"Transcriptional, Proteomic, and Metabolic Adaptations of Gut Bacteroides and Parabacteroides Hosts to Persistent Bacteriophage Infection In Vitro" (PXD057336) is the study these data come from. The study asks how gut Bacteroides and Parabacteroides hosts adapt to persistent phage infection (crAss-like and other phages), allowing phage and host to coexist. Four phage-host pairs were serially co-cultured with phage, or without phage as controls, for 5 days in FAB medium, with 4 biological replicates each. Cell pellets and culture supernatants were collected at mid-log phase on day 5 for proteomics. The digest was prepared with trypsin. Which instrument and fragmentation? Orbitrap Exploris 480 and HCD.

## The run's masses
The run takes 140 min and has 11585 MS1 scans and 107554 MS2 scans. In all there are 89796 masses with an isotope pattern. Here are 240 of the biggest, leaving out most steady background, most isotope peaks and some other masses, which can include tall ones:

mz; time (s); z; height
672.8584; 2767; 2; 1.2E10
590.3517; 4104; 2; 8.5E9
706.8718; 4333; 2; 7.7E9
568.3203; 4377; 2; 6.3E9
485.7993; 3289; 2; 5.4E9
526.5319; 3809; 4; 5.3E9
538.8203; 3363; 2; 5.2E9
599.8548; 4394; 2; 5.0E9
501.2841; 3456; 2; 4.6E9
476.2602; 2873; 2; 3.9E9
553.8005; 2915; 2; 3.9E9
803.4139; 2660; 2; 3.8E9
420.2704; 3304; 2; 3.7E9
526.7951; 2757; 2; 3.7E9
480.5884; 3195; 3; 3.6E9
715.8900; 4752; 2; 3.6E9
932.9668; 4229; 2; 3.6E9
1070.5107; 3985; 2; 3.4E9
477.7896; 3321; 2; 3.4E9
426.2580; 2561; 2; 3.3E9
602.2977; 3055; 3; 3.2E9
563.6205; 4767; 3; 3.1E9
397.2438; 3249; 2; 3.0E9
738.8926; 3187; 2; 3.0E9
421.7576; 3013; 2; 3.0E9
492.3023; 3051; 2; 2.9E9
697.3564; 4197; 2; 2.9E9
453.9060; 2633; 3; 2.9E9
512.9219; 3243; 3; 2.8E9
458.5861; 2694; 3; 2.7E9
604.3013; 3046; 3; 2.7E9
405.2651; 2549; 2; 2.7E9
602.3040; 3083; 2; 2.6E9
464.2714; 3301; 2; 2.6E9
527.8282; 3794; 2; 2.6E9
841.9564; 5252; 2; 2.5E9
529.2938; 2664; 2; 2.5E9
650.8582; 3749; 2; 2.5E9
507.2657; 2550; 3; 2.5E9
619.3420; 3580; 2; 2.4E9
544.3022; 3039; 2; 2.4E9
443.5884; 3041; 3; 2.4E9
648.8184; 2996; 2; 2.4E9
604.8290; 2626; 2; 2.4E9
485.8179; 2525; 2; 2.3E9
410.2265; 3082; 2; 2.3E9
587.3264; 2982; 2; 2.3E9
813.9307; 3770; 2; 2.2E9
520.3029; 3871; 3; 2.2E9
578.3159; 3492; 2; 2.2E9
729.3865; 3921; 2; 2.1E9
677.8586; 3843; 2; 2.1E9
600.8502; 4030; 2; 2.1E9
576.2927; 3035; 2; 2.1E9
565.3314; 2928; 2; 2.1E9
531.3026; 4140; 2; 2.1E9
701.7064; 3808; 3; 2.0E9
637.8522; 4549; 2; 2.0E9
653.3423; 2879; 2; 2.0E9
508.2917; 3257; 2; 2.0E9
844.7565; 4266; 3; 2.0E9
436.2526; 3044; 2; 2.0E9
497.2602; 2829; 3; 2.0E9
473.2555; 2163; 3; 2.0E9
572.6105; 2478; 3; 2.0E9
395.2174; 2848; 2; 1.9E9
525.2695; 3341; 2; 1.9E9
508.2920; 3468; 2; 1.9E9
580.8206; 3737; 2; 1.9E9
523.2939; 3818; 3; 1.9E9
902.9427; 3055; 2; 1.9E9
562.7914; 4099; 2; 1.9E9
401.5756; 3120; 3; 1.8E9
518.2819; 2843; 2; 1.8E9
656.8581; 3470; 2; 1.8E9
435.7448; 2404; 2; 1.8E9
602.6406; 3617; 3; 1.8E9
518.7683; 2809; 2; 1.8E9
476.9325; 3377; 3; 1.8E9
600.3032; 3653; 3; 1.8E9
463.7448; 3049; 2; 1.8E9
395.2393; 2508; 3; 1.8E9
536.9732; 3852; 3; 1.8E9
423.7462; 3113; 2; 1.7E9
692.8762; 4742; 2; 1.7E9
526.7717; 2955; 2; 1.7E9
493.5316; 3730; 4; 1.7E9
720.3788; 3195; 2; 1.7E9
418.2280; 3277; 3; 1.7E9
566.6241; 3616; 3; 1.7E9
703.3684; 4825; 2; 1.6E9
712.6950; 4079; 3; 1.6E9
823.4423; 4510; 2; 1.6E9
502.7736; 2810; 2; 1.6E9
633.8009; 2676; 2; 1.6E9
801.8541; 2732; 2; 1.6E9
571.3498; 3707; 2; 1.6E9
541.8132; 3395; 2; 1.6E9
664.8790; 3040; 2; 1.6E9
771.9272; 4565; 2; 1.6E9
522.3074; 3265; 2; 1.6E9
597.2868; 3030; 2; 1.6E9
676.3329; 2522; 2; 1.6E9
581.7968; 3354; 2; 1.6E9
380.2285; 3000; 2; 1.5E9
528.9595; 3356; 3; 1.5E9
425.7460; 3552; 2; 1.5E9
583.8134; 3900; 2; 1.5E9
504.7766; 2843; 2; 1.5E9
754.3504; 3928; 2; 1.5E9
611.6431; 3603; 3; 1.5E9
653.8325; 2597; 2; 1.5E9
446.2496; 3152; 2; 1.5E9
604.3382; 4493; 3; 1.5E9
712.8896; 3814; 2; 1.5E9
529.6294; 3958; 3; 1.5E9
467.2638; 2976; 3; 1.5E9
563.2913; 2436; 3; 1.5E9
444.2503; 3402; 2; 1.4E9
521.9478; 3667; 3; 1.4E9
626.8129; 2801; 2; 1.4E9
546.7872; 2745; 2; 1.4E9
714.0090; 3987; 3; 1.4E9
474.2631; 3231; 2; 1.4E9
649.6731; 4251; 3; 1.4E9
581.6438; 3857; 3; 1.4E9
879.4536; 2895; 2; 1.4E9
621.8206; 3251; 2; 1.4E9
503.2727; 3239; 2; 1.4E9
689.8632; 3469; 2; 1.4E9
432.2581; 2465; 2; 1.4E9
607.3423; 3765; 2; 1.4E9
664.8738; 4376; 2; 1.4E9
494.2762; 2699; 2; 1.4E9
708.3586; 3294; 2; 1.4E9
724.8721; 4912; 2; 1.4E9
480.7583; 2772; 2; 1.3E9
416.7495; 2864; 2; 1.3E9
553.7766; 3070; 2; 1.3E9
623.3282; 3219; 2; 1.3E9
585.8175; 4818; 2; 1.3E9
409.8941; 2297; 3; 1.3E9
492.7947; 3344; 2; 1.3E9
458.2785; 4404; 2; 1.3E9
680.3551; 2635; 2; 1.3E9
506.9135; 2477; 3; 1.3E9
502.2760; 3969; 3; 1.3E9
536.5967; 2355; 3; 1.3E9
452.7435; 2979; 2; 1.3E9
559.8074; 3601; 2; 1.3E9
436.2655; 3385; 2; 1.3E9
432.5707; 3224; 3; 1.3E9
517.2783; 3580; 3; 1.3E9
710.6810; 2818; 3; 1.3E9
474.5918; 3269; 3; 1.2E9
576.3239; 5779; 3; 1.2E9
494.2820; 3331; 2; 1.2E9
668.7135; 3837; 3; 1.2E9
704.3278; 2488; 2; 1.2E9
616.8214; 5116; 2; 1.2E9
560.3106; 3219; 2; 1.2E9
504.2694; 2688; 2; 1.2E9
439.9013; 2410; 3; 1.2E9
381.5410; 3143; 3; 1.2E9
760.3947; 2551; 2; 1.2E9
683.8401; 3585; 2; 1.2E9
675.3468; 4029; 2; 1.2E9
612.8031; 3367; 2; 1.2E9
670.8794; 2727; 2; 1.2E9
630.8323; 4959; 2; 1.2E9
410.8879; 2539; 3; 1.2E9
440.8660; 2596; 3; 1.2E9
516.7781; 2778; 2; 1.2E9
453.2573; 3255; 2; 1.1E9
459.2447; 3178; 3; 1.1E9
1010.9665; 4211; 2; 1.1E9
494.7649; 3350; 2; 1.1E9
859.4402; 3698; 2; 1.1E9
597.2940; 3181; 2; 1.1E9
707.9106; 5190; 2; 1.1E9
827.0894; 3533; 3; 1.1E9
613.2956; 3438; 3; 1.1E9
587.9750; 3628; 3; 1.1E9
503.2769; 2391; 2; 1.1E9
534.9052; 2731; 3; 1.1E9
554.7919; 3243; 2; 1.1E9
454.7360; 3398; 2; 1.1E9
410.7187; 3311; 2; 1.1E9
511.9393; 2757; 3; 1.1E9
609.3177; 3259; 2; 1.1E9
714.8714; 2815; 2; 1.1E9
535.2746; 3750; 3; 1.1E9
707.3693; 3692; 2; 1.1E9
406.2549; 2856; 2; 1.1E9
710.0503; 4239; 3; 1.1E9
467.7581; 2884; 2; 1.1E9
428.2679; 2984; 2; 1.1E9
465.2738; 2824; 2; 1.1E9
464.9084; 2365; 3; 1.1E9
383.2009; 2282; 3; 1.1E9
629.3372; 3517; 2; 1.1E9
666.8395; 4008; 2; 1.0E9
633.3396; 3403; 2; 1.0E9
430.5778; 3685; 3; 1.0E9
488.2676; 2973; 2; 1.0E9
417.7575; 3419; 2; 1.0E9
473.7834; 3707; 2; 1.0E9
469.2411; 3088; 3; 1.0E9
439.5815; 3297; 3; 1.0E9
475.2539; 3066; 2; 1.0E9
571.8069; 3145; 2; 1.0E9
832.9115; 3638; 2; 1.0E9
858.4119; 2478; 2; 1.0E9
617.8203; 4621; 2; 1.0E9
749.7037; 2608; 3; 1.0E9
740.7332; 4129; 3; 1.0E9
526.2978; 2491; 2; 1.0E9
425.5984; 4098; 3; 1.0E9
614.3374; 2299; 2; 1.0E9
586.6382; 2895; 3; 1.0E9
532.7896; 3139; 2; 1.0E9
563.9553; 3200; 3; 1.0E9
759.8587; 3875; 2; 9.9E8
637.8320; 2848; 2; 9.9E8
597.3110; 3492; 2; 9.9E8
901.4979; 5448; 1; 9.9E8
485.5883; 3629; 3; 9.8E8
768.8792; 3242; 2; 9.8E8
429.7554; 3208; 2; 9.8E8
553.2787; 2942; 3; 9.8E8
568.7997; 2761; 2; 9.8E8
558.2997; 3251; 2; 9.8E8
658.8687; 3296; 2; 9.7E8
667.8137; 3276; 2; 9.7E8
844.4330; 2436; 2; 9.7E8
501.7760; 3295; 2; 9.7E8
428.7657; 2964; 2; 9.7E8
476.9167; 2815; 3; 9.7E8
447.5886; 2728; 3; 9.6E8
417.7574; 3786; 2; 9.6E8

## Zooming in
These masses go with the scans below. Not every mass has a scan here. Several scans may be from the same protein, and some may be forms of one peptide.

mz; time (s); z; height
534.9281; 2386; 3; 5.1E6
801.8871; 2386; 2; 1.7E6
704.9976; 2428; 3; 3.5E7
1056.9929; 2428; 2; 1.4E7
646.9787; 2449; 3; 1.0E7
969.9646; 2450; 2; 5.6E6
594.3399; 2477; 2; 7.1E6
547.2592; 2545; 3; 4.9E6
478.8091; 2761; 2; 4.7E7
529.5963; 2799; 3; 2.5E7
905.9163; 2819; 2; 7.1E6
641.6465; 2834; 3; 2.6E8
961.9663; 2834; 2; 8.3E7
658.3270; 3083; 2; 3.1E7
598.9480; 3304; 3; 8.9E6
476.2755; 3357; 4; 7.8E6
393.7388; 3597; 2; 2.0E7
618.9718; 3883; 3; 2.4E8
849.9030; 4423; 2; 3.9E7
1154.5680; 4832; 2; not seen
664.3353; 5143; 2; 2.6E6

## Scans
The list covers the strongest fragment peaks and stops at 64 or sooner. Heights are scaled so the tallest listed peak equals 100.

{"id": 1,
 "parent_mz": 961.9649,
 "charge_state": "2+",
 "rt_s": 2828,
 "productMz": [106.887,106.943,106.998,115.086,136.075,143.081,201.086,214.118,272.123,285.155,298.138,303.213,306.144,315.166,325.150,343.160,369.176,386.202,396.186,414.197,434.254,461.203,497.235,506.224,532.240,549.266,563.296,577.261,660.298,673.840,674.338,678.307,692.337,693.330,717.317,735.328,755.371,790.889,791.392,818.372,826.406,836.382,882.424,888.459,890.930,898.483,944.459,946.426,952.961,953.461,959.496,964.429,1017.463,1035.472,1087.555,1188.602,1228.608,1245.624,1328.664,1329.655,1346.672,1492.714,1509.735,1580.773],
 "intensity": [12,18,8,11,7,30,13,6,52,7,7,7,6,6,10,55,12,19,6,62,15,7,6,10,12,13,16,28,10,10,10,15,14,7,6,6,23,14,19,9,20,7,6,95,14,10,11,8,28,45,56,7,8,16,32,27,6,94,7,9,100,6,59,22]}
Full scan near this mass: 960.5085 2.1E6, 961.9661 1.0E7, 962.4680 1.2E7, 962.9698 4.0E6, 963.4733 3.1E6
Top candidate: AAEAAYTGTQAPVEEMRK (99%)
From: Aminotransferase (DWZ95_21220, A0A415AB80, Bacteroides intestinalis)
Identified fragments:
mz,ion
115.086,a2
136.075,imm Y
143.081,b2
201.086,internal-AE
272.123,b3
303.213,y2
306.144,internal-AAY
315.166,a4
325.150,b4-H2O
343.160,b4
386.202,a5
396.186,b5-H2O
414.197,b5
434.254,y3
549.266,a6
563.296,y4
577.261,b6
660.298,b7-H2O
673.840,y12²⁺
674.338,y12²⁺ 13C
678.307,b7
692.337,y5
717.317,b8-H2O
735.328,b8
755.371,y13²⁺
790.889,y14²⁺
791.392,y14²⁺ 13C
818.372,b9-H2O
826.406,y15²⁺
836.382,b9
882.424,y16-NH3²⁺
888.459,y7
890.930,y16²⁺
946.426,b10-H2O
952.961,p-H2O²⁺
953.461,p-NH3²⁺
959.496,y8
964.429,b10
1017.463,b11-H2O
1035.472,b11
1087.555,y9
1188.602,y10
1245.624,y11
1328.664,y12-H2O
1329.655,y12-NH3
1346.672,y12
1492.714,y13-NH3
1509.735,y13
1580.773,y14

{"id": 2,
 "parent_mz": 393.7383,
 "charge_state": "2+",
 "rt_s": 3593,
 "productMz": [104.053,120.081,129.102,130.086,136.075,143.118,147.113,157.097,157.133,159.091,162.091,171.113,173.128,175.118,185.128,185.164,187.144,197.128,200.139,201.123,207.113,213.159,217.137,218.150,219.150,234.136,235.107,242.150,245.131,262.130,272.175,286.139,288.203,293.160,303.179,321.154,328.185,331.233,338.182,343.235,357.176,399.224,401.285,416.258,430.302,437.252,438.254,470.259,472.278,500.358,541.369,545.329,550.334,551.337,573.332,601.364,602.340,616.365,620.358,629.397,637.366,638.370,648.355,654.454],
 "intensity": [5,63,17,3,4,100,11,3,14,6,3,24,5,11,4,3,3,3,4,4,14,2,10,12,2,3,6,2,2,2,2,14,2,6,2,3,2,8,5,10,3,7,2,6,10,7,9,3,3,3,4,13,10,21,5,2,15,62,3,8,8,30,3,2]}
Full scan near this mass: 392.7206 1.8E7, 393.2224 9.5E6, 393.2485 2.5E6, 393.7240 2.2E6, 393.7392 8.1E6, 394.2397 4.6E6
Top candidate: GLADVLAK (99%)
From: Aminotransferase (DWZ95_21220, A0A415AB80, Bacteroides intestinalis)
Identified fragments:
mz,ion
129.102,y1-H2O
130.086,y1-NH3
143.118,a2
147.113,y1
171.113,b2
200.139,y2-H2O
201.123,y2-NH3
218.150,y2
219.150,y2 13C
242.150,b3
286.139,internal-ADV
328.185,internal-DVL
331.233,y3
357.176,b4
399.224,internal-LADV
430.302,y4
545.329,y5
616.365,y6

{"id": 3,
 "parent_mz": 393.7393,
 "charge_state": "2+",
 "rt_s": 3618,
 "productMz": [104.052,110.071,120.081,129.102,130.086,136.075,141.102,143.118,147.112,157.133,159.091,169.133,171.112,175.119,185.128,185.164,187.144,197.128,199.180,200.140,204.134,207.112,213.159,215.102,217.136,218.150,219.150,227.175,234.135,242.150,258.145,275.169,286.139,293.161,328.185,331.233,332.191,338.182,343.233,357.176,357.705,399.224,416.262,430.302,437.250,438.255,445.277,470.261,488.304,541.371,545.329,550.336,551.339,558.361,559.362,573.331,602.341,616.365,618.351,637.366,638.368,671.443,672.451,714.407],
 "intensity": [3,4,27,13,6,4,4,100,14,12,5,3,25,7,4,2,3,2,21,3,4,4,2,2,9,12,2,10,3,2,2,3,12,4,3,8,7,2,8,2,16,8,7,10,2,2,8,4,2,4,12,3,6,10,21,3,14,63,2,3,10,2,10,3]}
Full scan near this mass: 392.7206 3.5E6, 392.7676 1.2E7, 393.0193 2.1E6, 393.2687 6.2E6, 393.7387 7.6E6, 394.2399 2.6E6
Same precursor as scan 2 and at about the same time. Shared peaks include that scan's b3, b4, y1, y2, y3, y4, y5 and y6.
Top candidate: GLADVLAK (99%)
From: Aminotransferase (DWZ95_21220, A0A415AB80, Bacteroides intestinalis)
Identified fragments:
mz,ion
129.102,y1-H2O
130.086,y1-NH3
143.118,a2
147.112,y1
157.133,internal-LA-CO
171.112,b2
185.128,internal-LA
185.164,internal-VL-CO
200.140,y2-H2O
213.159,internal-VL
215.102,internal-DV
218.150,y2
242.150,b3
286.139,internal-ADV
328.185,internal-DVL
331.233,y3
357.176,b4
399.224,internal-LADV
430.302,y4
545.329,y5
616.365,y6

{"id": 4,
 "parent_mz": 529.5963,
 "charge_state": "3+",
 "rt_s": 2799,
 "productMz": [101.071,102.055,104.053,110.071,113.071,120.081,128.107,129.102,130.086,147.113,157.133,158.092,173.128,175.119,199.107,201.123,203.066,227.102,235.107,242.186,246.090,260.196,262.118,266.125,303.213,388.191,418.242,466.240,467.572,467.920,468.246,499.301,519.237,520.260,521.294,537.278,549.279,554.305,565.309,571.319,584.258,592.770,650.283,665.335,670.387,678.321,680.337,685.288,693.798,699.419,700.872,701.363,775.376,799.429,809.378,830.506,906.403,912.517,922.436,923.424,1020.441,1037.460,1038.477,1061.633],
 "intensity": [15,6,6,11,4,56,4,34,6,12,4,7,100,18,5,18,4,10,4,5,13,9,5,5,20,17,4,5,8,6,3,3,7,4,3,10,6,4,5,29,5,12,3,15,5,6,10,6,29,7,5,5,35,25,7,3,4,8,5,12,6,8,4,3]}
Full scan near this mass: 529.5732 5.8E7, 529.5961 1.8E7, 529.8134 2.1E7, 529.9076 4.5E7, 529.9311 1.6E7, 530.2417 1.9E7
Top candidate: HQSIAQFPEMKDR (98%)
From: Aminotransferase (DWZ95_21220, A0A415AB80, Bacteroides intestinalis)
Identified fragments:
mz,ion
101.071,imm Q
102.055,imm E
104.053,imm M
110.071,imm H
120.081,imm F
158.092,y1-NH3
175.119,y1
266.125,b2
388.191,y6²⁺
418.242,y3
466.240,b4
537.278,b5
549.279,y4
665.335,b6
678.321,y5
775.376,y6
922.436,y7
Probably co-isolated: TVSDFNNEDFDKR (3+), giving b2 201.123, y2 303.213, y4 565.309, y5 680.337, y6 809.378, y7 923.424, y8 1037.460

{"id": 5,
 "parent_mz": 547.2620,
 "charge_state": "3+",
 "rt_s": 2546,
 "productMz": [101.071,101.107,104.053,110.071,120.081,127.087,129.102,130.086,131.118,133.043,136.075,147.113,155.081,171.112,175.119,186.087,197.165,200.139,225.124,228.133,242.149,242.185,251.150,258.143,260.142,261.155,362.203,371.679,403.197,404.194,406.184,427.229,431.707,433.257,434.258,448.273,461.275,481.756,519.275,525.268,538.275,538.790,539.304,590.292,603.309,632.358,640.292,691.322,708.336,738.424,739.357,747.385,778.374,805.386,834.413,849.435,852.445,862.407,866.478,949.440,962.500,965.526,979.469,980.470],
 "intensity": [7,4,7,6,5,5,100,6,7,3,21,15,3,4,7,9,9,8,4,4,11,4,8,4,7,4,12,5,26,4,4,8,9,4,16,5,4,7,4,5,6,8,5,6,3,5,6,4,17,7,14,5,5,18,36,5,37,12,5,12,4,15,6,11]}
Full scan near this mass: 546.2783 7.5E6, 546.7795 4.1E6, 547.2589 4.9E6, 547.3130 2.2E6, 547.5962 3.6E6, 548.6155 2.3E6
Top candidate: LQGQYTSGPC(+57.02)SVSQK (99%)
From: Aminotransferase (DWZ95_21220, A0A415AB80, Bacteroides intestinalis)
Identified fragments:
mz,ion
101.071,imm Q
101.107,imm K
129.102,y1-H2O
130.086,y1-NH3
133.043,imm C(cam)
136.075,imm Y
147.113,y1
225.124,b2-NH3
242.149,b2
258.143,y2-NH3
362.203,y3
403.197,y7²⁺
427.229,b4
431.707,y8²⁺
461.275,y4
590.292,b5
708.336,y6
778.374,b7
805.386,y7
862.407,y8
949.440,y9
Probably co-isolated: KIIVDTYGGK (2+), giving b2 242.185, y3 261.155, y5 525.268, y6 640.292, y7 739.357, y8 852.445, y9 965.526

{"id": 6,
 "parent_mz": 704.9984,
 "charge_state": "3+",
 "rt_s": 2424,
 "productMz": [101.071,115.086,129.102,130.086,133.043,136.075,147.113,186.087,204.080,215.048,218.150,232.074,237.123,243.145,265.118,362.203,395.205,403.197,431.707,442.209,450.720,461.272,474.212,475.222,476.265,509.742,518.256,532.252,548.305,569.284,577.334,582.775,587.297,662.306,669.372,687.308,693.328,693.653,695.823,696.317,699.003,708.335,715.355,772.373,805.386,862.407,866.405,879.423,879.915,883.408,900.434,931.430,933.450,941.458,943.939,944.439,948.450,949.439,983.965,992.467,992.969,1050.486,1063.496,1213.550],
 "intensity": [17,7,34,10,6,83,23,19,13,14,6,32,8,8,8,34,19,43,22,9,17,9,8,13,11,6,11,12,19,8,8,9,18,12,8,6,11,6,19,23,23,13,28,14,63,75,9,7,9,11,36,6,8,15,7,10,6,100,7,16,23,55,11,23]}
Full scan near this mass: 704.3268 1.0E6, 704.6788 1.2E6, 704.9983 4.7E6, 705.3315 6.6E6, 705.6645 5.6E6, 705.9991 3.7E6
Compared with scan 5, this peptide measures about 473.21 Da heavier. Shared peaks include that scan's y3, y4, y6, y7, y7²⁺, y8, y8²⁺ and y9. Shifted by that mass: scan 5's b2 to 715.355 (b6 here), b4 to 900.434 (b8 here), b5 to 1063.496 (b9 here).
Top candidate: AC(+57.02)NKLQGQYTSGPC(+57.02)SVSQK (99%)
From: Aminotransferase (DWZ95_21220, A0A415AB80, Bacteroides intestinalis)
Identified fragments:
mz,ion
101.071,imm Q
129.102,y1-H2O
130.086,y1-NH3
133.043,imm C(cam)
136.075,imm Y
147.113,y1
186.087,internal-QG
204.080,a2
232.074,b2
237.123,internal-YT-CO
243.145,internal-NK
265.118,internal-YT
362.203,y3
403.197,y7²⁺
431.707,y8²⁺
442.209,b8-NH3²⁺
450.720,b8²⁺
461.272,y4
474.212,b4
475.222,y9²⁺
532.252,b9²⁺
548.305,y5
569.284,b5-H2O
582.775,b10²⁺
587.297,b5
662.306,y12-H2O²⁺
708.335,y6
715.355,b6
772.373,b7
805.386,y7
862.407,y8
883.408,b8-NH3
900.434,b8
931.430,y9-H2O
941.458,y17²⁺
949.439,y9
1050.486,y10
1063.496,b9
1213.550,y11

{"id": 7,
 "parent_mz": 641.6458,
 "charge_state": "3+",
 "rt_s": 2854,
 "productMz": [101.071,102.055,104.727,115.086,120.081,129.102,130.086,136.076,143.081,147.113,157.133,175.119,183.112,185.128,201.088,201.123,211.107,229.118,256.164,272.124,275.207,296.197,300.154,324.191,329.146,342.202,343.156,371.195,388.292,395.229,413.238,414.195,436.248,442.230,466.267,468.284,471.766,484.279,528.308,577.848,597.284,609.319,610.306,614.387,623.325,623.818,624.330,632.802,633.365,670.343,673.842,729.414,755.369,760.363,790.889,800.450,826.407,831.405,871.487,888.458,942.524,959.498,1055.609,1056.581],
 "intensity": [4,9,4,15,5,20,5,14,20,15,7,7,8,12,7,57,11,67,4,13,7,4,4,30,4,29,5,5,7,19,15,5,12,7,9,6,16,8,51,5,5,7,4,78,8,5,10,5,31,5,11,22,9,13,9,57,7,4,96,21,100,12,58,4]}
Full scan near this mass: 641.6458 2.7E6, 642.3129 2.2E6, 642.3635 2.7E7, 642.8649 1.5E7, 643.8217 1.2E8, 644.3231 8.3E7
The same neutral mass as scan 1, in a different charge state and at about the same time. The peaks in common include that scan's b3, b5, y7, y8, y12²⁺, y13²⁺, y14²⁺ and y15²⁺.
Top candidate: AAEAAYTGTQAPVEEMRK (90%)
From: Aminotransferase (DWZ95_21220, A0A415AB80, Bacteroides intestinalis)
Identified fragments:
mz,ion
101.071,imm Q
102.055,imm E
115.086,a2
129.102,y1-H2O
130.086,y1-NH3
136.076,imm Y
143.081,b2
147.113,y1
272.124,b3
414.195,b5
673.842,y12²⁺
755.369,y13²⁺
790.889,y14²⁺
826.407,y15²⁺
888.458,y7
959.498,y8

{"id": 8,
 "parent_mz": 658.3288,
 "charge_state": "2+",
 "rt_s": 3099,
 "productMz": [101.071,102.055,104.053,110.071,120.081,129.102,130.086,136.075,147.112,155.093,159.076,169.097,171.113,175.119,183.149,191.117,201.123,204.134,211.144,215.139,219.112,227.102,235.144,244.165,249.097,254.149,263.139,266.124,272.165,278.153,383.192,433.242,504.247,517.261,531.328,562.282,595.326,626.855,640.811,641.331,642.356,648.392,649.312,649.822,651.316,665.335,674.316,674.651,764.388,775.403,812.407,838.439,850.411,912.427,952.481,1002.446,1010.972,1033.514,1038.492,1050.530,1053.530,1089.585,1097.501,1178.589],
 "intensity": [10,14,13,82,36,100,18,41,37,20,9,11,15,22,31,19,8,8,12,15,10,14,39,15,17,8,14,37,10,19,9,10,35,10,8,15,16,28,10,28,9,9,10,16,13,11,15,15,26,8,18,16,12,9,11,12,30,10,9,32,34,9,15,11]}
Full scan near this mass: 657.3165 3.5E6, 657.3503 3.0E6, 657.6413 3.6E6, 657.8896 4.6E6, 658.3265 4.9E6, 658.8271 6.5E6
Compared with scan 4, the neutral mass is about 271.12 Da lighter. Shared peaks include scan 4's b2 and b6. Shifted by that mass: scan 4's y3 to 147.112 (y1 here), y4 to 278.153 (y2 here), y6 to 504.247 (y4 here), y7 to 651.316 (y5 here).
Top candidate: HQSIAQFPEMK (99%)
From: Aminotransferase (DWZ95_21220, A0A415AB80, Bacteroides intestinalis)
Identified fragments:
mz,ion
101.071,imm Q
102.055,imm E
104.053,imm M
110.071,imm H
120.081,imm F
129.102,y1-H2O
130.086,y1-NH3
147.112,y1
249.097,b2-NH3
266.124,b2
278.153,y2
504.247,y4
651.316,y5
665.335,b6
812.407,b7
850.411,y7
1038.492,b9
1050.530,y9
1178.589,y10
Probably co-isolated: YVTNGSYAATLR (2+), giving y1 175.119, b2 263.139, y5 531.328, y8 838.439, y9 952.481, y10 1053.530

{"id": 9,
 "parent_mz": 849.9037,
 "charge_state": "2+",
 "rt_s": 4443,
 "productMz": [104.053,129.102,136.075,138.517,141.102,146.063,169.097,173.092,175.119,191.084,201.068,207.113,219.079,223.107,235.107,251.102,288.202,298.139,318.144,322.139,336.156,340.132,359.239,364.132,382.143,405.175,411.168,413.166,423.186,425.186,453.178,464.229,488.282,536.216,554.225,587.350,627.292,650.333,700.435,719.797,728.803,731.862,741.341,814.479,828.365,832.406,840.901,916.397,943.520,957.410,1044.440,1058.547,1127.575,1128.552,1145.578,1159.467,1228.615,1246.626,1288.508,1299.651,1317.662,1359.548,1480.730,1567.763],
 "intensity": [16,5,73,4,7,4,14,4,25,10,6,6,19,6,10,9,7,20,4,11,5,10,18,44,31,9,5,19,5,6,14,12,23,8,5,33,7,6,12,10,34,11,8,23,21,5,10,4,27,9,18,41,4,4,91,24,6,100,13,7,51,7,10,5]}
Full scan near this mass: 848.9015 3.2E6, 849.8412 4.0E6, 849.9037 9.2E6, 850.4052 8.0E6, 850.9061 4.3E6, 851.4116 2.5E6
Top candidate: MSYATSDENIVEAIR (99%)
From: Aminotransferase (DWZ95_21220, A0A415AB80, Bacteroides intestinalis)
Identified fragments:
mz,ion
104.053,imm M
136.075,imm Y
173.092,internal-AT
175.119,y1
191.084,a2
201.068,b2-H2O
207.113,internal-YA-CO
219.079,b2
223.107,internal-SY-CO
235.107,internal-YA
251.102,internal-SY
288.202,y2
318.144,internal-YAT-H2O
322.139,internal-SYA
336.156,internal-YAT
359.239,y3
364.132,b3-H2O
382.143,b3
423.186,internal-SYAT
425.186,a4
453.178,b4
488.282,y4
536.216,b5-H2O
554.225,b5
587.350,y5
650.333,y12-H2O²⁺
700.435,y6
731.862,y13-H2O²⁺
814.479,y7
840.901,p-H2O²⁺
943.520,y8
1058.547,y9
1127.575,y10-H2O
1128.552,y10-NH3
1145.578,y10
1228.615,y11-H2O
1246.626,y11
1299.651,y12-H2O
1317.662,y12
1480.730,y13
1567.763,y14

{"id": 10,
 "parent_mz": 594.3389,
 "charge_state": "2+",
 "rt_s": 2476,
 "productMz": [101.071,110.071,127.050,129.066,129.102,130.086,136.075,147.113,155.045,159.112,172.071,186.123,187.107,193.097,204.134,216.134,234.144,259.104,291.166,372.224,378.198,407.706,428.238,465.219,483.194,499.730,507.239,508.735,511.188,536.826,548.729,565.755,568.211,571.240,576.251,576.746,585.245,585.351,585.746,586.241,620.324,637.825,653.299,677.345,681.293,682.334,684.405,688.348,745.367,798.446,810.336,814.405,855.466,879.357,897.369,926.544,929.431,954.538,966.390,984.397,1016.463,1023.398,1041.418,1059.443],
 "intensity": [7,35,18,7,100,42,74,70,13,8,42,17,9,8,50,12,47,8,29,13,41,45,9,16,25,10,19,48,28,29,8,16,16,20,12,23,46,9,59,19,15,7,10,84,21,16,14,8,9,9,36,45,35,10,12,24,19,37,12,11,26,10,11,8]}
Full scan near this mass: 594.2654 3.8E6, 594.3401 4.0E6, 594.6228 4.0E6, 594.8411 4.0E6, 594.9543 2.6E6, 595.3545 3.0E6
Top candidate: DRTVIVNGVSK (99%)
From: Aminotransferase (DWZ95_21220, A0A415AB80, Bacteroides intestinalis)
Identified fragments:
mz,ion
129.102,y1-H2O
130.086,y1-NH3
147.113,y1
216.134,y2-H2O
234.144,y2
372.224,y4-H2O
428.238,b8²⁺
536.826,y10²⁺
684.405,b6
798.446,b7
855.466,b8
926.544,a9
954.538,b9

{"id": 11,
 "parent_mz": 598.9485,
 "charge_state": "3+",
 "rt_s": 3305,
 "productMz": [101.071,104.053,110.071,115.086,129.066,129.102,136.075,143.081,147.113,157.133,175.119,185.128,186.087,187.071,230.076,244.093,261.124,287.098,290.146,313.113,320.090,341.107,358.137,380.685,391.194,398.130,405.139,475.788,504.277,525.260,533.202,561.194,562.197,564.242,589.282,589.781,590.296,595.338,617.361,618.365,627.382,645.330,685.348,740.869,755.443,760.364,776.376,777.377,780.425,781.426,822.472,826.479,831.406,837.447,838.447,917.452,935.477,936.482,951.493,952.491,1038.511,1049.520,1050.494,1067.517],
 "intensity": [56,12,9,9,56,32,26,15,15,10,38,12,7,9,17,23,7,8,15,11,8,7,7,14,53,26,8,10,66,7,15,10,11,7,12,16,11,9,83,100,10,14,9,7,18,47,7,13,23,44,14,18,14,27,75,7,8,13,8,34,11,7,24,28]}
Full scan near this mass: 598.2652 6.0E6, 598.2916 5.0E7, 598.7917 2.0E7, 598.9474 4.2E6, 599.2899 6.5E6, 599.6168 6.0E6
Against scan 1, this peptide measures about 128.09 Da lighter. Shared peaks include that scan's b2. Moved by the same mass: that scan's y2 to 175.119 (y1 here), y5 to 564.242 (y4 here), y7 to 760.364 (y6 here), y8 to 831.406 (y7 here).
Top candidate: AAEAAYTGTQAPVEEMR (90%)
From: Aminotransferase (DWZ95_21220, A0A415AB80, Bacteroides intestinalis)
Identified fragments:
mz,ion
101.071,imm Q
104.053,imm M
115.086,a2
136.075,imm Y
143.081,b2
175.119,y1
380.685,y6²⁺
564.242,y4
760.364,y6
831.406,y7
Probably co-isolated: GADNGYLLTDR (2+), giving b2 129.066, b3 244.093, y2 290.146, b4 358.137, y3 391.194, y4 504.277, y5 617.361, y6 780.425, y7 837.447, y8 951.493

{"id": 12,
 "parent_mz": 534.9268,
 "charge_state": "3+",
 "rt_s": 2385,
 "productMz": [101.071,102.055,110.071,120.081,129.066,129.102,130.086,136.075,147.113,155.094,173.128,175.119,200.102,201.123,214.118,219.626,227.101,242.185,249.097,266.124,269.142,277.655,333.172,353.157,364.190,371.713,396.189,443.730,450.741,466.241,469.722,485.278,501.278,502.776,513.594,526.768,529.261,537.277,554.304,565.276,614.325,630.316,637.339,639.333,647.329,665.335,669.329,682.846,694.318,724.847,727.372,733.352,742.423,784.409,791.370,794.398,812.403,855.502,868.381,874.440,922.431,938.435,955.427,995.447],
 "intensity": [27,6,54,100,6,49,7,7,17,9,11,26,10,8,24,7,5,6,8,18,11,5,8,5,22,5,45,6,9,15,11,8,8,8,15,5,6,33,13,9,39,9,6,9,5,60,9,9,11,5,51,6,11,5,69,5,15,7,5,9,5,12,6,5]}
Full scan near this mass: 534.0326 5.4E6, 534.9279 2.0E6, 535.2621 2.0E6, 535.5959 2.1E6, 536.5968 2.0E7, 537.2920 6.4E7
Against scan 4, the neutral mass is about 15.99 Da heavier. The peaks in common include that scan's b2, b4, b5, b6 and y1. Moved by the same mass, divided by the ion's charge: that scan's y4 to 565.276, y5 to 694.318, y6 to 791.370, y6²⁺ to 396.189, y7 to 938.435.
Top candidate: HQSIAQFPEM(+15.99)KDR (99%)
From: Aminotransferase (DWZ95_21220, A0A415AB80, Bacteroides intestinalis)
Identified fragments:
mz,ion
101.071,imm Q
102.055,imm E
110.071,imm H
120.081,imm F
173.128,internal-SI-CO
175.119,y1
200.102,internal-AQ
201.123,internal-SI
227.101,internal-PE
249.097,b2-NH3
266.124,b2
269.142,b5²⁺
333.172,b6²⁺
353.157,b3
364.190,y6-CH4SO²⁺
396.189,y6²⁺
466.241,b4
469.722,y7²⁺
501.278,y4-CH4SO
513.594,p-CH4SO³⁺
537.277,b5
565.276,y4
630.316,y5-CH4SO
637.339,a6
647.329,b6-H2O
665.335,b6
669.329,y11²⁺
694.318,y5
724.847,y12-NH3²⁺
727.372,y6-CH4SO
733.352,y12²⁺
784.409,a7
791.370,y6
794.398,b7-H2O
812.403,b7
874.440,y7-CH4SO
938.435,y7

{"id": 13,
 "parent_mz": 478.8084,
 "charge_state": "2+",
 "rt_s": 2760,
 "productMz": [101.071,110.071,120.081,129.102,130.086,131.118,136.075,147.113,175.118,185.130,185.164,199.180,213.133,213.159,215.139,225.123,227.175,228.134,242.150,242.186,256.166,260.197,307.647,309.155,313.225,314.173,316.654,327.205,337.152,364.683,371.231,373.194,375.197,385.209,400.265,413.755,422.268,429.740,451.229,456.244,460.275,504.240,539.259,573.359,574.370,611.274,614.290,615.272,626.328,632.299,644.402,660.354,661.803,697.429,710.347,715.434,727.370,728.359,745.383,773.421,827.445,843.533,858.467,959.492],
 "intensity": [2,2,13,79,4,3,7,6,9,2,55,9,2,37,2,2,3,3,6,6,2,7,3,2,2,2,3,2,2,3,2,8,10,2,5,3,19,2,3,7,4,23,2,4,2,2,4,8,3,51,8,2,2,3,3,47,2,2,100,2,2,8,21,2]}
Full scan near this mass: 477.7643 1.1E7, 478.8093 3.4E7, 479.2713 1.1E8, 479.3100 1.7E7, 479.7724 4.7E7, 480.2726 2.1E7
Top candidate: IKAALAELK (99%)
From: Aminotransferase (DWZ95_21220, A0A415AB80, Bacteroides intestinalis)
Identified fragments:
mz,ion
129.102,y1-H2O
130.086,y1-NH3
147.113,y1
242.186,b2
260.197,y2
313.225,b3
371.231,y3-H2O
413.755,y8-NH3²⁺
422.268,y8²⁺
460.275,y4
573.359,y5
644.402,y6
697.429,b7
715.434,y7
843.533,y8
Probably co-isolated: VLLQEAER (2+), giving y1 175.118, b2 213.159, y3 375.197, y4 504.240, y5 632.299, y6 745.383, y7 858.467

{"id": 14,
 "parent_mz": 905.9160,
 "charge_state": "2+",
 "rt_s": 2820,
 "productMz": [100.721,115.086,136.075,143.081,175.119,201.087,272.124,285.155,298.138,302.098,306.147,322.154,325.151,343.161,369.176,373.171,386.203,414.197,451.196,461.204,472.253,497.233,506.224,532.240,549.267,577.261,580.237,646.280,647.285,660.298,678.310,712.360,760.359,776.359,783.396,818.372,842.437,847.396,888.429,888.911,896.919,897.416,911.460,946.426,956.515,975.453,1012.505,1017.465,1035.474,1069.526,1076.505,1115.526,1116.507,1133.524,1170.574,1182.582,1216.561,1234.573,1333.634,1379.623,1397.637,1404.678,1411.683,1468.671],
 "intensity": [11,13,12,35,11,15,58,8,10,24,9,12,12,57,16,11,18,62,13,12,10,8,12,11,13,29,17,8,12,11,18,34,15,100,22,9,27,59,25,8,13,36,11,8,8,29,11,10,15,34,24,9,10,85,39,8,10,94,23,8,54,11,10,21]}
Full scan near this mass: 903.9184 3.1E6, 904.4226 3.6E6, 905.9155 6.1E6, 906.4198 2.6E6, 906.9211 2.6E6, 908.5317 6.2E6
Against scan 11, this peptide measures about 15.99 Da heavier. Recurring here: that scan's b2 and y1. Moved by the same mass: scan 11's y4 to 580.237, y6 to 776.359, y7 to 847.396.
Top candidate: AAEAAYTGTQAPVEEM(+15.99)R (99%)
From: Aminotransferase (DWZ95_21220, A0A415AB80, Bacteroides intestinalis)
Identified fragments:
mz,ion
115.086,a2
136.075,imm Y
143.081,b2
175.119,y1
201.087,internal-AE
272.124,b3
306.147,internal-AAY
322.154,y2
325.151,b4-H2O
343.161,b4
386.203,a5
414.197,b5
451.196,y3
549.267,a6
577.261,b6
580.237,y4
660.298,b7-H2O
678.310,b7
712.360,y6-CH4SO
776.359,y6
783.396,y7-CH4SO
818.372,b9-H2O
847.396,y7
896.919,p-H2O²⁺
911.460,y8-CH4SO
946.426,b10-H2O
975.453,y8
1012.505,y9-CH4SO
1017.465,b11-H2O
1035.474,b11
1069.526,y10-CH4SO
1076.505,y9
1116.507,y10-NH3
1133.524,y10
1170.574,y11-CH4SO
1216.561,y11-H2O
1234.573,y11
1333.634,y12-CH4SO
1379.623,y12-H2O
1397.637,y12
1404.678,y13-CH4SO
1468.671,y13

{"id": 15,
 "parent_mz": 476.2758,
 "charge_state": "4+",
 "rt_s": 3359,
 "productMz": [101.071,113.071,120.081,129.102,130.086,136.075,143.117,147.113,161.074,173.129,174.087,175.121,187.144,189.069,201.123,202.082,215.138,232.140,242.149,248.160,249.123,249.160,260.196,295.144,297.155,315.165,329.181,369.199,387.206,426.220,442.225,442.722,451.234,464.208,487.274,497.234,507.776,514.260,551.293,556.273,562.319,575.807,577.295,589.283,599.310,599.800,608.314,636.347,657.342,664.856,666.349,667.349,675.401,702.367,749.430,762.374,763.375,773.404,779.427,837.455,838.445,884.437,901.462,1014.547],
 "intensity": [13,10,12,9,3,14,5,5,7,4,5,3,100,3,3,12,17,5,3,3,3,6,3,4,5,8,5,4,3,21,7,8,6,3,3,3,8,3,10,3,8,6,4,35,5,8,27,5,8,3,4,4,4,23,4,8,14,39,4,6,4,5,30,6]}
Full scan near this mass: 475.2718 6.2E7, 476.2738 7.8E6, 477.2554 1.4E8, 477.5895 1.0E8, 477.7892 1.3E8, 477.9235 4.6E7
Top candidate: no reliable match
Seems to contain ions of: TLNSLQALYGHGR (3+), giving b2 215.138, y2 232.140, b3 329.181, y3 369.199, y4 426.220, y5 589.283, y6 702.367, y7 773.404, y8 901.462, y9 1014.547

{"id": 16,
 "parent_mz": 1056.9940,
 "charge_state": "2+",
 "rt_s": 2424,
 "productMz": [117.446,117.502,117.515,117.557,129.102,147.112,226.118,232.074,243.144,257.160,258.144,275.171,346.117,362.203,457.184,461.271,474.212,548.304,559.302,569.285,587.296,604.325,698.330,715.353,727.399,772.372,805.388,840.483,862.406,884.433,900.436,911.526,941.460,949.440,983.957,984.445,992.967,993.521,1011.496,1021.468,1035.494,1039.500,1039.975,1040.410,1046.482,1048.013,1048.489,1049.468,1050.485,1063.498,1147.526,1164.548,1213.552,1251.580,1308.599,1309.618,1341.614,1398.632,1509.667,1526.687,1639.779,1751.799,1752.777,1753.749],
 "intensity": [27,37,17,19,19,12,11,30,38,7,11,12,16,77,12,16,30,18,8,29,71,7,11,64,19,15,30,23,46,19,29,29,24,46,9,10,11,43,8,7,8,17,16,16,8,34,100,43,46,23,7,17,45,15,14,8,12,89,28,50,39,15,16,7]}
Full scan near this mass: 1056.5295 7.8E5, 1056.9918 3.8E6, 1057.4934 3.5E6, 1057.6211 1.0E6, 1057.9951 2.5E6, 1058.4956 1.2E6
Same neutral mass as scan 6, in a different charge state and at about the same time. Shared peaks include that scan's y4, y5, y7, y8, y9, y10, y11 and y17²⁺.
Top candidate: AC(+57.02)NKLQGQYTSGPC(+57.02)SVSQK (99%)
From: Aminotransferase (DWZ95_21220, A0A415AB80, Bacteroides intestinalis)
Identified fragments:
mz,ion
129.102,y1-H2O
147.112,y1
232.074,b2
243.144,internal-NK
257.160,y2-H2O
258.144,y2-NH3
275.171,y2
346.117,b3
362.203,y3
457.184,b4-NH3
461.271,y4
474.212,b4
548.304,y5
559.302,a5
569.285,b5-H2O
587.296,b5
698.330,b6-NH3
715.353,b6
772.372,b7
805.388,y7
862.406,y8
884.433,y16²⁺
900.436,b8
941.460,y17²⁺
949.440,y9
1021.468,y18²⁺
1046.482,b9-NH3
1048.489,p-NH3²⁺
1050.485,y10
1063.498,b9
1147.526,b10-NH3
1164.548,b10
1213.552,y11
1251.580,b11
1308.599,b12
1341.614,y12
1398.632,y13
1509.667,y14-NH3
1526.687,y14
1639.779,y15
1751.799,b16

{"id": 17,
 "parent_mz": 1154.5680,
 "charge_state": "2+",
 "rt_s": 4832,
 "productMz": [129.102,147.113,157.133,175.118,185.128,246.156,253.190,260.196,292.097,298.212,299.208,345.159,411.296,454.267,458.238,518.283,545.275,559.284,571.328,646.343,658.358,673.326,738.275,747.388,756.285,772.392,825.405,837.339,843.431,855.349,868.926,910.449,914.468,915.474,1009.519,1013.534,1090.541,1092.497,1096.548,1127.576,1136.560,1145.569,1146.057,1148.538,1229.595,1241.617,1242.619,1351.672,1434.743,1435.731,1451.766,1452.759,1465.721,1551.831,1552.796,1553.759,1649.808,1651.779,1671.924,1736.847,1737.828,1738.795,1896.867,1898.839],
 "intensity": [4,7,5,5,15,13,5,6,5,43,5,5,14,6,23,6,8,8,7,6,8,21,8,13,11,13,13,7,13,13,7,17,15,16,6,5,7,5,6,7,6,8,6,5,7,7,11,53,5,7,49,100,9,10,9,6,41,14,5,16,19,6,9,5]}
Top candidate: ALILC(+57.02)SPSNPTGSVYTQEELK isolated at M+1 (90%)
From: Aminotransferase (DWZ95_21220, A0A415AB80, Bacteroides intestinalis)
Identified fragments:
mz,ion
129.102,y1-H2O
147.113,y1
157.133,a2
185.128,b2
260.196,y2
298.212,b3
411.296,b4
518.283,y4
571.328,b5
646.343,y5
658.358,b6
747.388,y6
825.405,y15²⁺
868.926,y16²⁺
910.449,y7
1009.519,y8
1096.548,y9
1145.569,p-NH3²⁺
1351.672,y12
1465.721,y13
1649.808,y15
1736.847,y16
1896.867,y17

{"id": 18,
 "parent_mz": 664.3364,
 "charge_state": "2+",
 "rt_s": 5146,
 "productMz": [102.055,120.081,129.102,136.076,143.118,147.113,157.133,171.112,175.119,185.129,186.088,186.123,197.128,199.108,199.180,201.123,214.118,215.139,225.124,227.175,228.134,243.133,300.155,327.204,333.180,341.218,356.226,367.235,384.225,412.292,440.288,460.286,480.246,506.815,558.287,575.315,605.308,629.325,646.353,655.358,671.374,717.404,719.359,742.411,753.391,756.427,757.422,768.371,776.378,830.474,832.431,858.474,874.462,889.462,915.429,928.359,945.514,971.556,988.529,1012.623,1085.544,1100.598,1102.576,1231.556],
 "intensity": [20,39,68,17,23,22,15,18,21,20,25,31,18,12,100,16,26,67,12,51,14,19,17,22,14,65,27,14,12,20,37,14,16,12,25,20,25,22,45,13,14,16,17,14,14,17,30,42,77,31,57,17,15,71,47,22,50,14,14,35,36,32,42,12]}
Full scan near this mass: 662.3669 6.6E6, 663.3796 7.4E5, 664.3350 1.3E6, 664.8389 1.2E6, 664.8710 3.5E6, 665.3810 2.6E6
Top candidate: EIGLFYAMNAAK (99%)
From: Flavodoxin (isiB_1, A0A6N2R1I3, Bacteroides intestinalis)
Identified fragments:
mz,ion
102.055,a1
120.081,imm F
129.102,y1-H2O
136.076,imm Y
147.113,y1
201.123,y2-NH3
215.139,a2
225.124,b2-H2O
243.133,b2
300.155,b3
605.308,y6
768.371,y7
1085.544,y10
Probably co-isolated: IINVLGSDGKLAE (2+), giving b2 227.175, b3 341.218, b4 440.288, y7 719.359, y8 776.378, y9 889.462, y10 988.529, y11 1102.576

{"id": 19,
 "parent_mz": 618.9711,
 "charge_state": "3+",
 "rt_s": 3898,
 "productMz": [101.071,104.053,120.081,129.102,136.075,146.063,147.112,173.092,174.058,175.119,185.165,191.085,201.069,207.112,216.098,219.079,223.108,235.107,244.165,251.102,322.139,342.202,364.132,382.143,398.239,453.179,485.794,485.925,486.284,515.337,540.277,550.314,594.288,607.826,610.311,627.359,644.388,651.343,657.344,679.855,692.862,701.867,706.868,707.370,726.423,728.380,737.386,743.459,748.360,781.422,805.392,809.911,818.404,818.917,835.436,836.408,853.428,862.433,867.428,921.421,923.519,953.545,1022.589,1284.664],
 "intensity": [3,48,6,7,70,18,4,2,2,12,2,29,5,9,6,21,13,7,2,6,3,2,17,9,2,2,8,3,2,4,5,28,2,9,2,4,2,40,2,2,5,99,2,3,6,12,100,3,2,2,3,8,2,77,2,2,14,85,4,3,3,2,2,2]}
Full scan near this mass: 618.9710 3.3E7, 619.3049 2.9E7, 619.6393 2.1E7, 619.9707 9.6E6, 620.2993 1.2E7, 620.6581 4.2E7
Relative to scan 9, this peptide measures about 156.10 Da heavier. Recurring here: that scan's b2, b3, b4 and y1. Shifted by that mass: scan 9's y3 to 515.337 (y4 here), y4 to 644.388 (y5 here).
Top candidate: MSYATSDENIVEAIRR (99%)
From: Aminotransferase (DWZ95_21220, A0A415AB80, Bacteroides intestinalis)
Identified fragments:
mz,ion
104.053,imm M
136.075,imm Y
173.092,internal-AT
175.119,y1
191.085,a2
201.069,b2-H2O
207.112,internal-YA-CO
219.079,b2
223.108,internal-SY-CO
235.107,internal-YA
251.102,internal-SY
322.139,internal-SYA
342.202,internal-IVE
364.132,b3-H2O
382.143,b3
453.179,b4
485.794,y8²⁺
515.337,y4
550.314,y9²⁺
607.826,y10²⁺
627.359,y5-NH3
644.388,y5
651.343,y11²⁺
692.862,y12-H2O²⁺
701.867,y12²⁺
726.423,y6-NH3
728.380,y13-H2O²⁺
737.386,y13²⁺
809.911,y14-H2O²⁺
818.917,y14²⁺
853.428,y15-H2O²⁺
862.433,y15²⁺
953.545,y8-NH3
1284.664,y11-NH3

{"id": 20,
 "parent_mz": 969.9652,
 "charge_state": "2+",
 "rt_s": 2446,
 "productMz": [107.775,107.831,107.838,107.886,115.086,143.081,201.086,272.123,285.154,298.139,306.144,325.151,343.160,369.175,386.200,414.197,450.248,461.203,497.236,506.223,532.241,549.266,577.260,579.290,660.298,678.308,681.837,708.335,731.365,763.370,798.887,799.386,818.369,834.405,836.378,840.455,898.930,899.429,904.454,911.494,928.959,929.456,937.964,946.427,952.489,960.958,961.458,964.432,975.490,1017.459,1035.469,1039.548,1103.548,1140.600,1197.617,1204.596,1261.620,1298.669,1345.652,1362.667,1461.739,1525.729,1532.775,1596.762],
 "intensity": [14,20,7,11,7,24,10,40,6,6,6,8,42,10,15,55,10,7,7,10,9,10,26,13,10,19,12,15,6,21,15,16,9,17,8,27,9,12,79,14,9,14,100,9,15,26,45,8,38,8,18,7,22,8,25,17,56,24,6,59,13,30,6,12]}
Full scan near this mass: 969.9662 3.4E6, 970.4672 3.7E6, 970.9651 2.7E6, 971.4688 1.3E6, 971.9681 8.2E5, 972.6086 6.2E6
Relative to scan 7, the neutral mass is about 16.00 Da heavier. Recurring here: scan 7's b2, b3 and b5. Moved by the same mass, divided by the ion's charge: that scan's y7 to 904.454, y8 to 975.490, y12²⁺ to 681.837, y13²⁺ to 763.370, y14²⁺ to 798.887.
Top candidate: AAEAAYTGTQAPVEEM(+15.99)RK (99%)
From: Aminotransferase (DWZ95_21220, A0A415AB80, Bacteroides intestinalis)
Identified fragments:
mz,ion
115.086,a2
143.081,b2
201.086,internal-AE
272.123,b3
306.144,internal-AAY
325.151,b4-H2O
343.160,b4
386.200,a5
414.197,b5
450.248,y3
549.266,a6
577.260,b6
579.290,y4
660.298,b7-H2O
678.308,b7
681.837,y12²⁺
708.335,y5
731.365,y13-CH4SO²⁺
763.370,y13²⁺
798.887,y14²⁺
799.386,y14²⁺ 13C
818.369,b9-H2O
834.405,y15²⁺
836.378,b9
840.455,y7-CH4SO
898.930,y16²⁺
899.429,y16²⁺ 13C
904.454,y7
911.494,y8-CH4SO
937.964,p-CH4SO²⁺
946.427,b10-H2O
960.958,p-H2O²⁺
961.458,p-NH3²⁺
964.432,b10
975.490,y8
1017.459,b11-H2O
1035.469,b11
1039.548,y9-CH4SO
1103.548,y9
1140.600,y10-CH4SO
1197.617,y11-CH4SO
1204.596,y10
1261.620,y11
1298.669,y12-CH4SO
1362.667,y12
1461.739,y13-CH4SO
1525.729,y13
1532.775,y14-CH4SO
1596.762,y14

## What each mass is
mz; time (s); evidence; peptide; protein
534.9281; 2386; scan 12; HQSIAQFPEM(+15.99)KDR; Aminotransferase (A0A415AB80)
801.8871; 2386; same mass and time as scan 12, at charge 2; HQSIAQFPEM(+15.99)KDR; Aminotransferase (A0A415AB80)
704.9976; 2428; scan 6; AC(+57.02)NKLQGQYTSGPC(+57.02)SVSQK; Aminotransferase (A0A415AB80)
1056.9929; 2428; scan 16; AC(+57.02)NKLQGQYTSGPC(+57.02)SVSQK; Aminotransferase (A0A415AB80)
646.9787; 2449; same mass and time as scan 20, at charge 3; AAEAAYTGTQAPVEEM(+15.99)RK; Aminotransferase (A0A415AB80)
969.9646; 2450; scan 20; AAEAAYTGTQAPVEEM(+15.99)RK; Aminotransferase (A0A415AB80)
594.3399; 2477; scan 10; DRTVIVNGVSK; Aminotransferase (A0A415AB80)
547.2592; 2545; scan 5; LQGQYTSGPC(+57.02)SVSQK; Aminotransferase (A0A415AB80)
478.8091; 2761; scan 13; IKAALAELK; Aminotransferase (A0A415AB80)
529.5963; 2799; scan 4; HQSIAQFPEMKDR; Aminotransferase (A0A415AB80)
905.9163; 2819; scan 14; AAEAAYTGTQAPVEEM(+15.99)R; Aminotransferase (A0A415AB80)
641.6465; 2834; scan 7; AAEAAYTGTQAPVEEMRK; Aminotransferase (A0A415AB80)
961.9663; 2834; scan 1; AAEAAYTGTQAPVEEMRK; Aminotransferase (A0A415AB80)
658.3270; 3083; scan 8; HQSIAQFPEMK; Aminotransferase (A0A415AB80)
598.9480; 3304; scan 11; AAEAAYTGTQAPVEEMR; Aminotransferase (A0A415AB80)
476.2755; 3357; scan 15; not assigned; -
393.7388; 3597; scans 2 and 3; GLADVLAK; Aminotransferase (A0A415AB80)
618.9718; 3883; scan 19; MSYATSDENIVEAIRR; Aminotransferase (A0A415AB80)
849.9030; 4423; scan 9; MSYATSDENIVEAIR; Aminotransferase (A0A415AB80)
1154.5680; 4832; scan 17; ALILC(+57.02)SPSNPTGSVYTQEELK isolated at M+1; Aminotransferase (A0A415AB80)
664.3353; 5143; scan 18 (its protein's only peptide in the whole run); EIGLFYAMNAAK; Flavodoxin (A0A6N2R1I3) (rests on one peptide)

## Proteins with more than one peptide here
- Scans 1, 2, 3, 4, 5, 6, 7, 8, 9, 10, 11, 12, 13, 14, 16, 17, 19 and 20: 12 peptides of Aminotransferase (DWZ95_21220, A0A415AB80, Bacteroides intestinalis). These scans cover residues 167-195, 216-237, 258-294 and 373-397 of its 397 residues.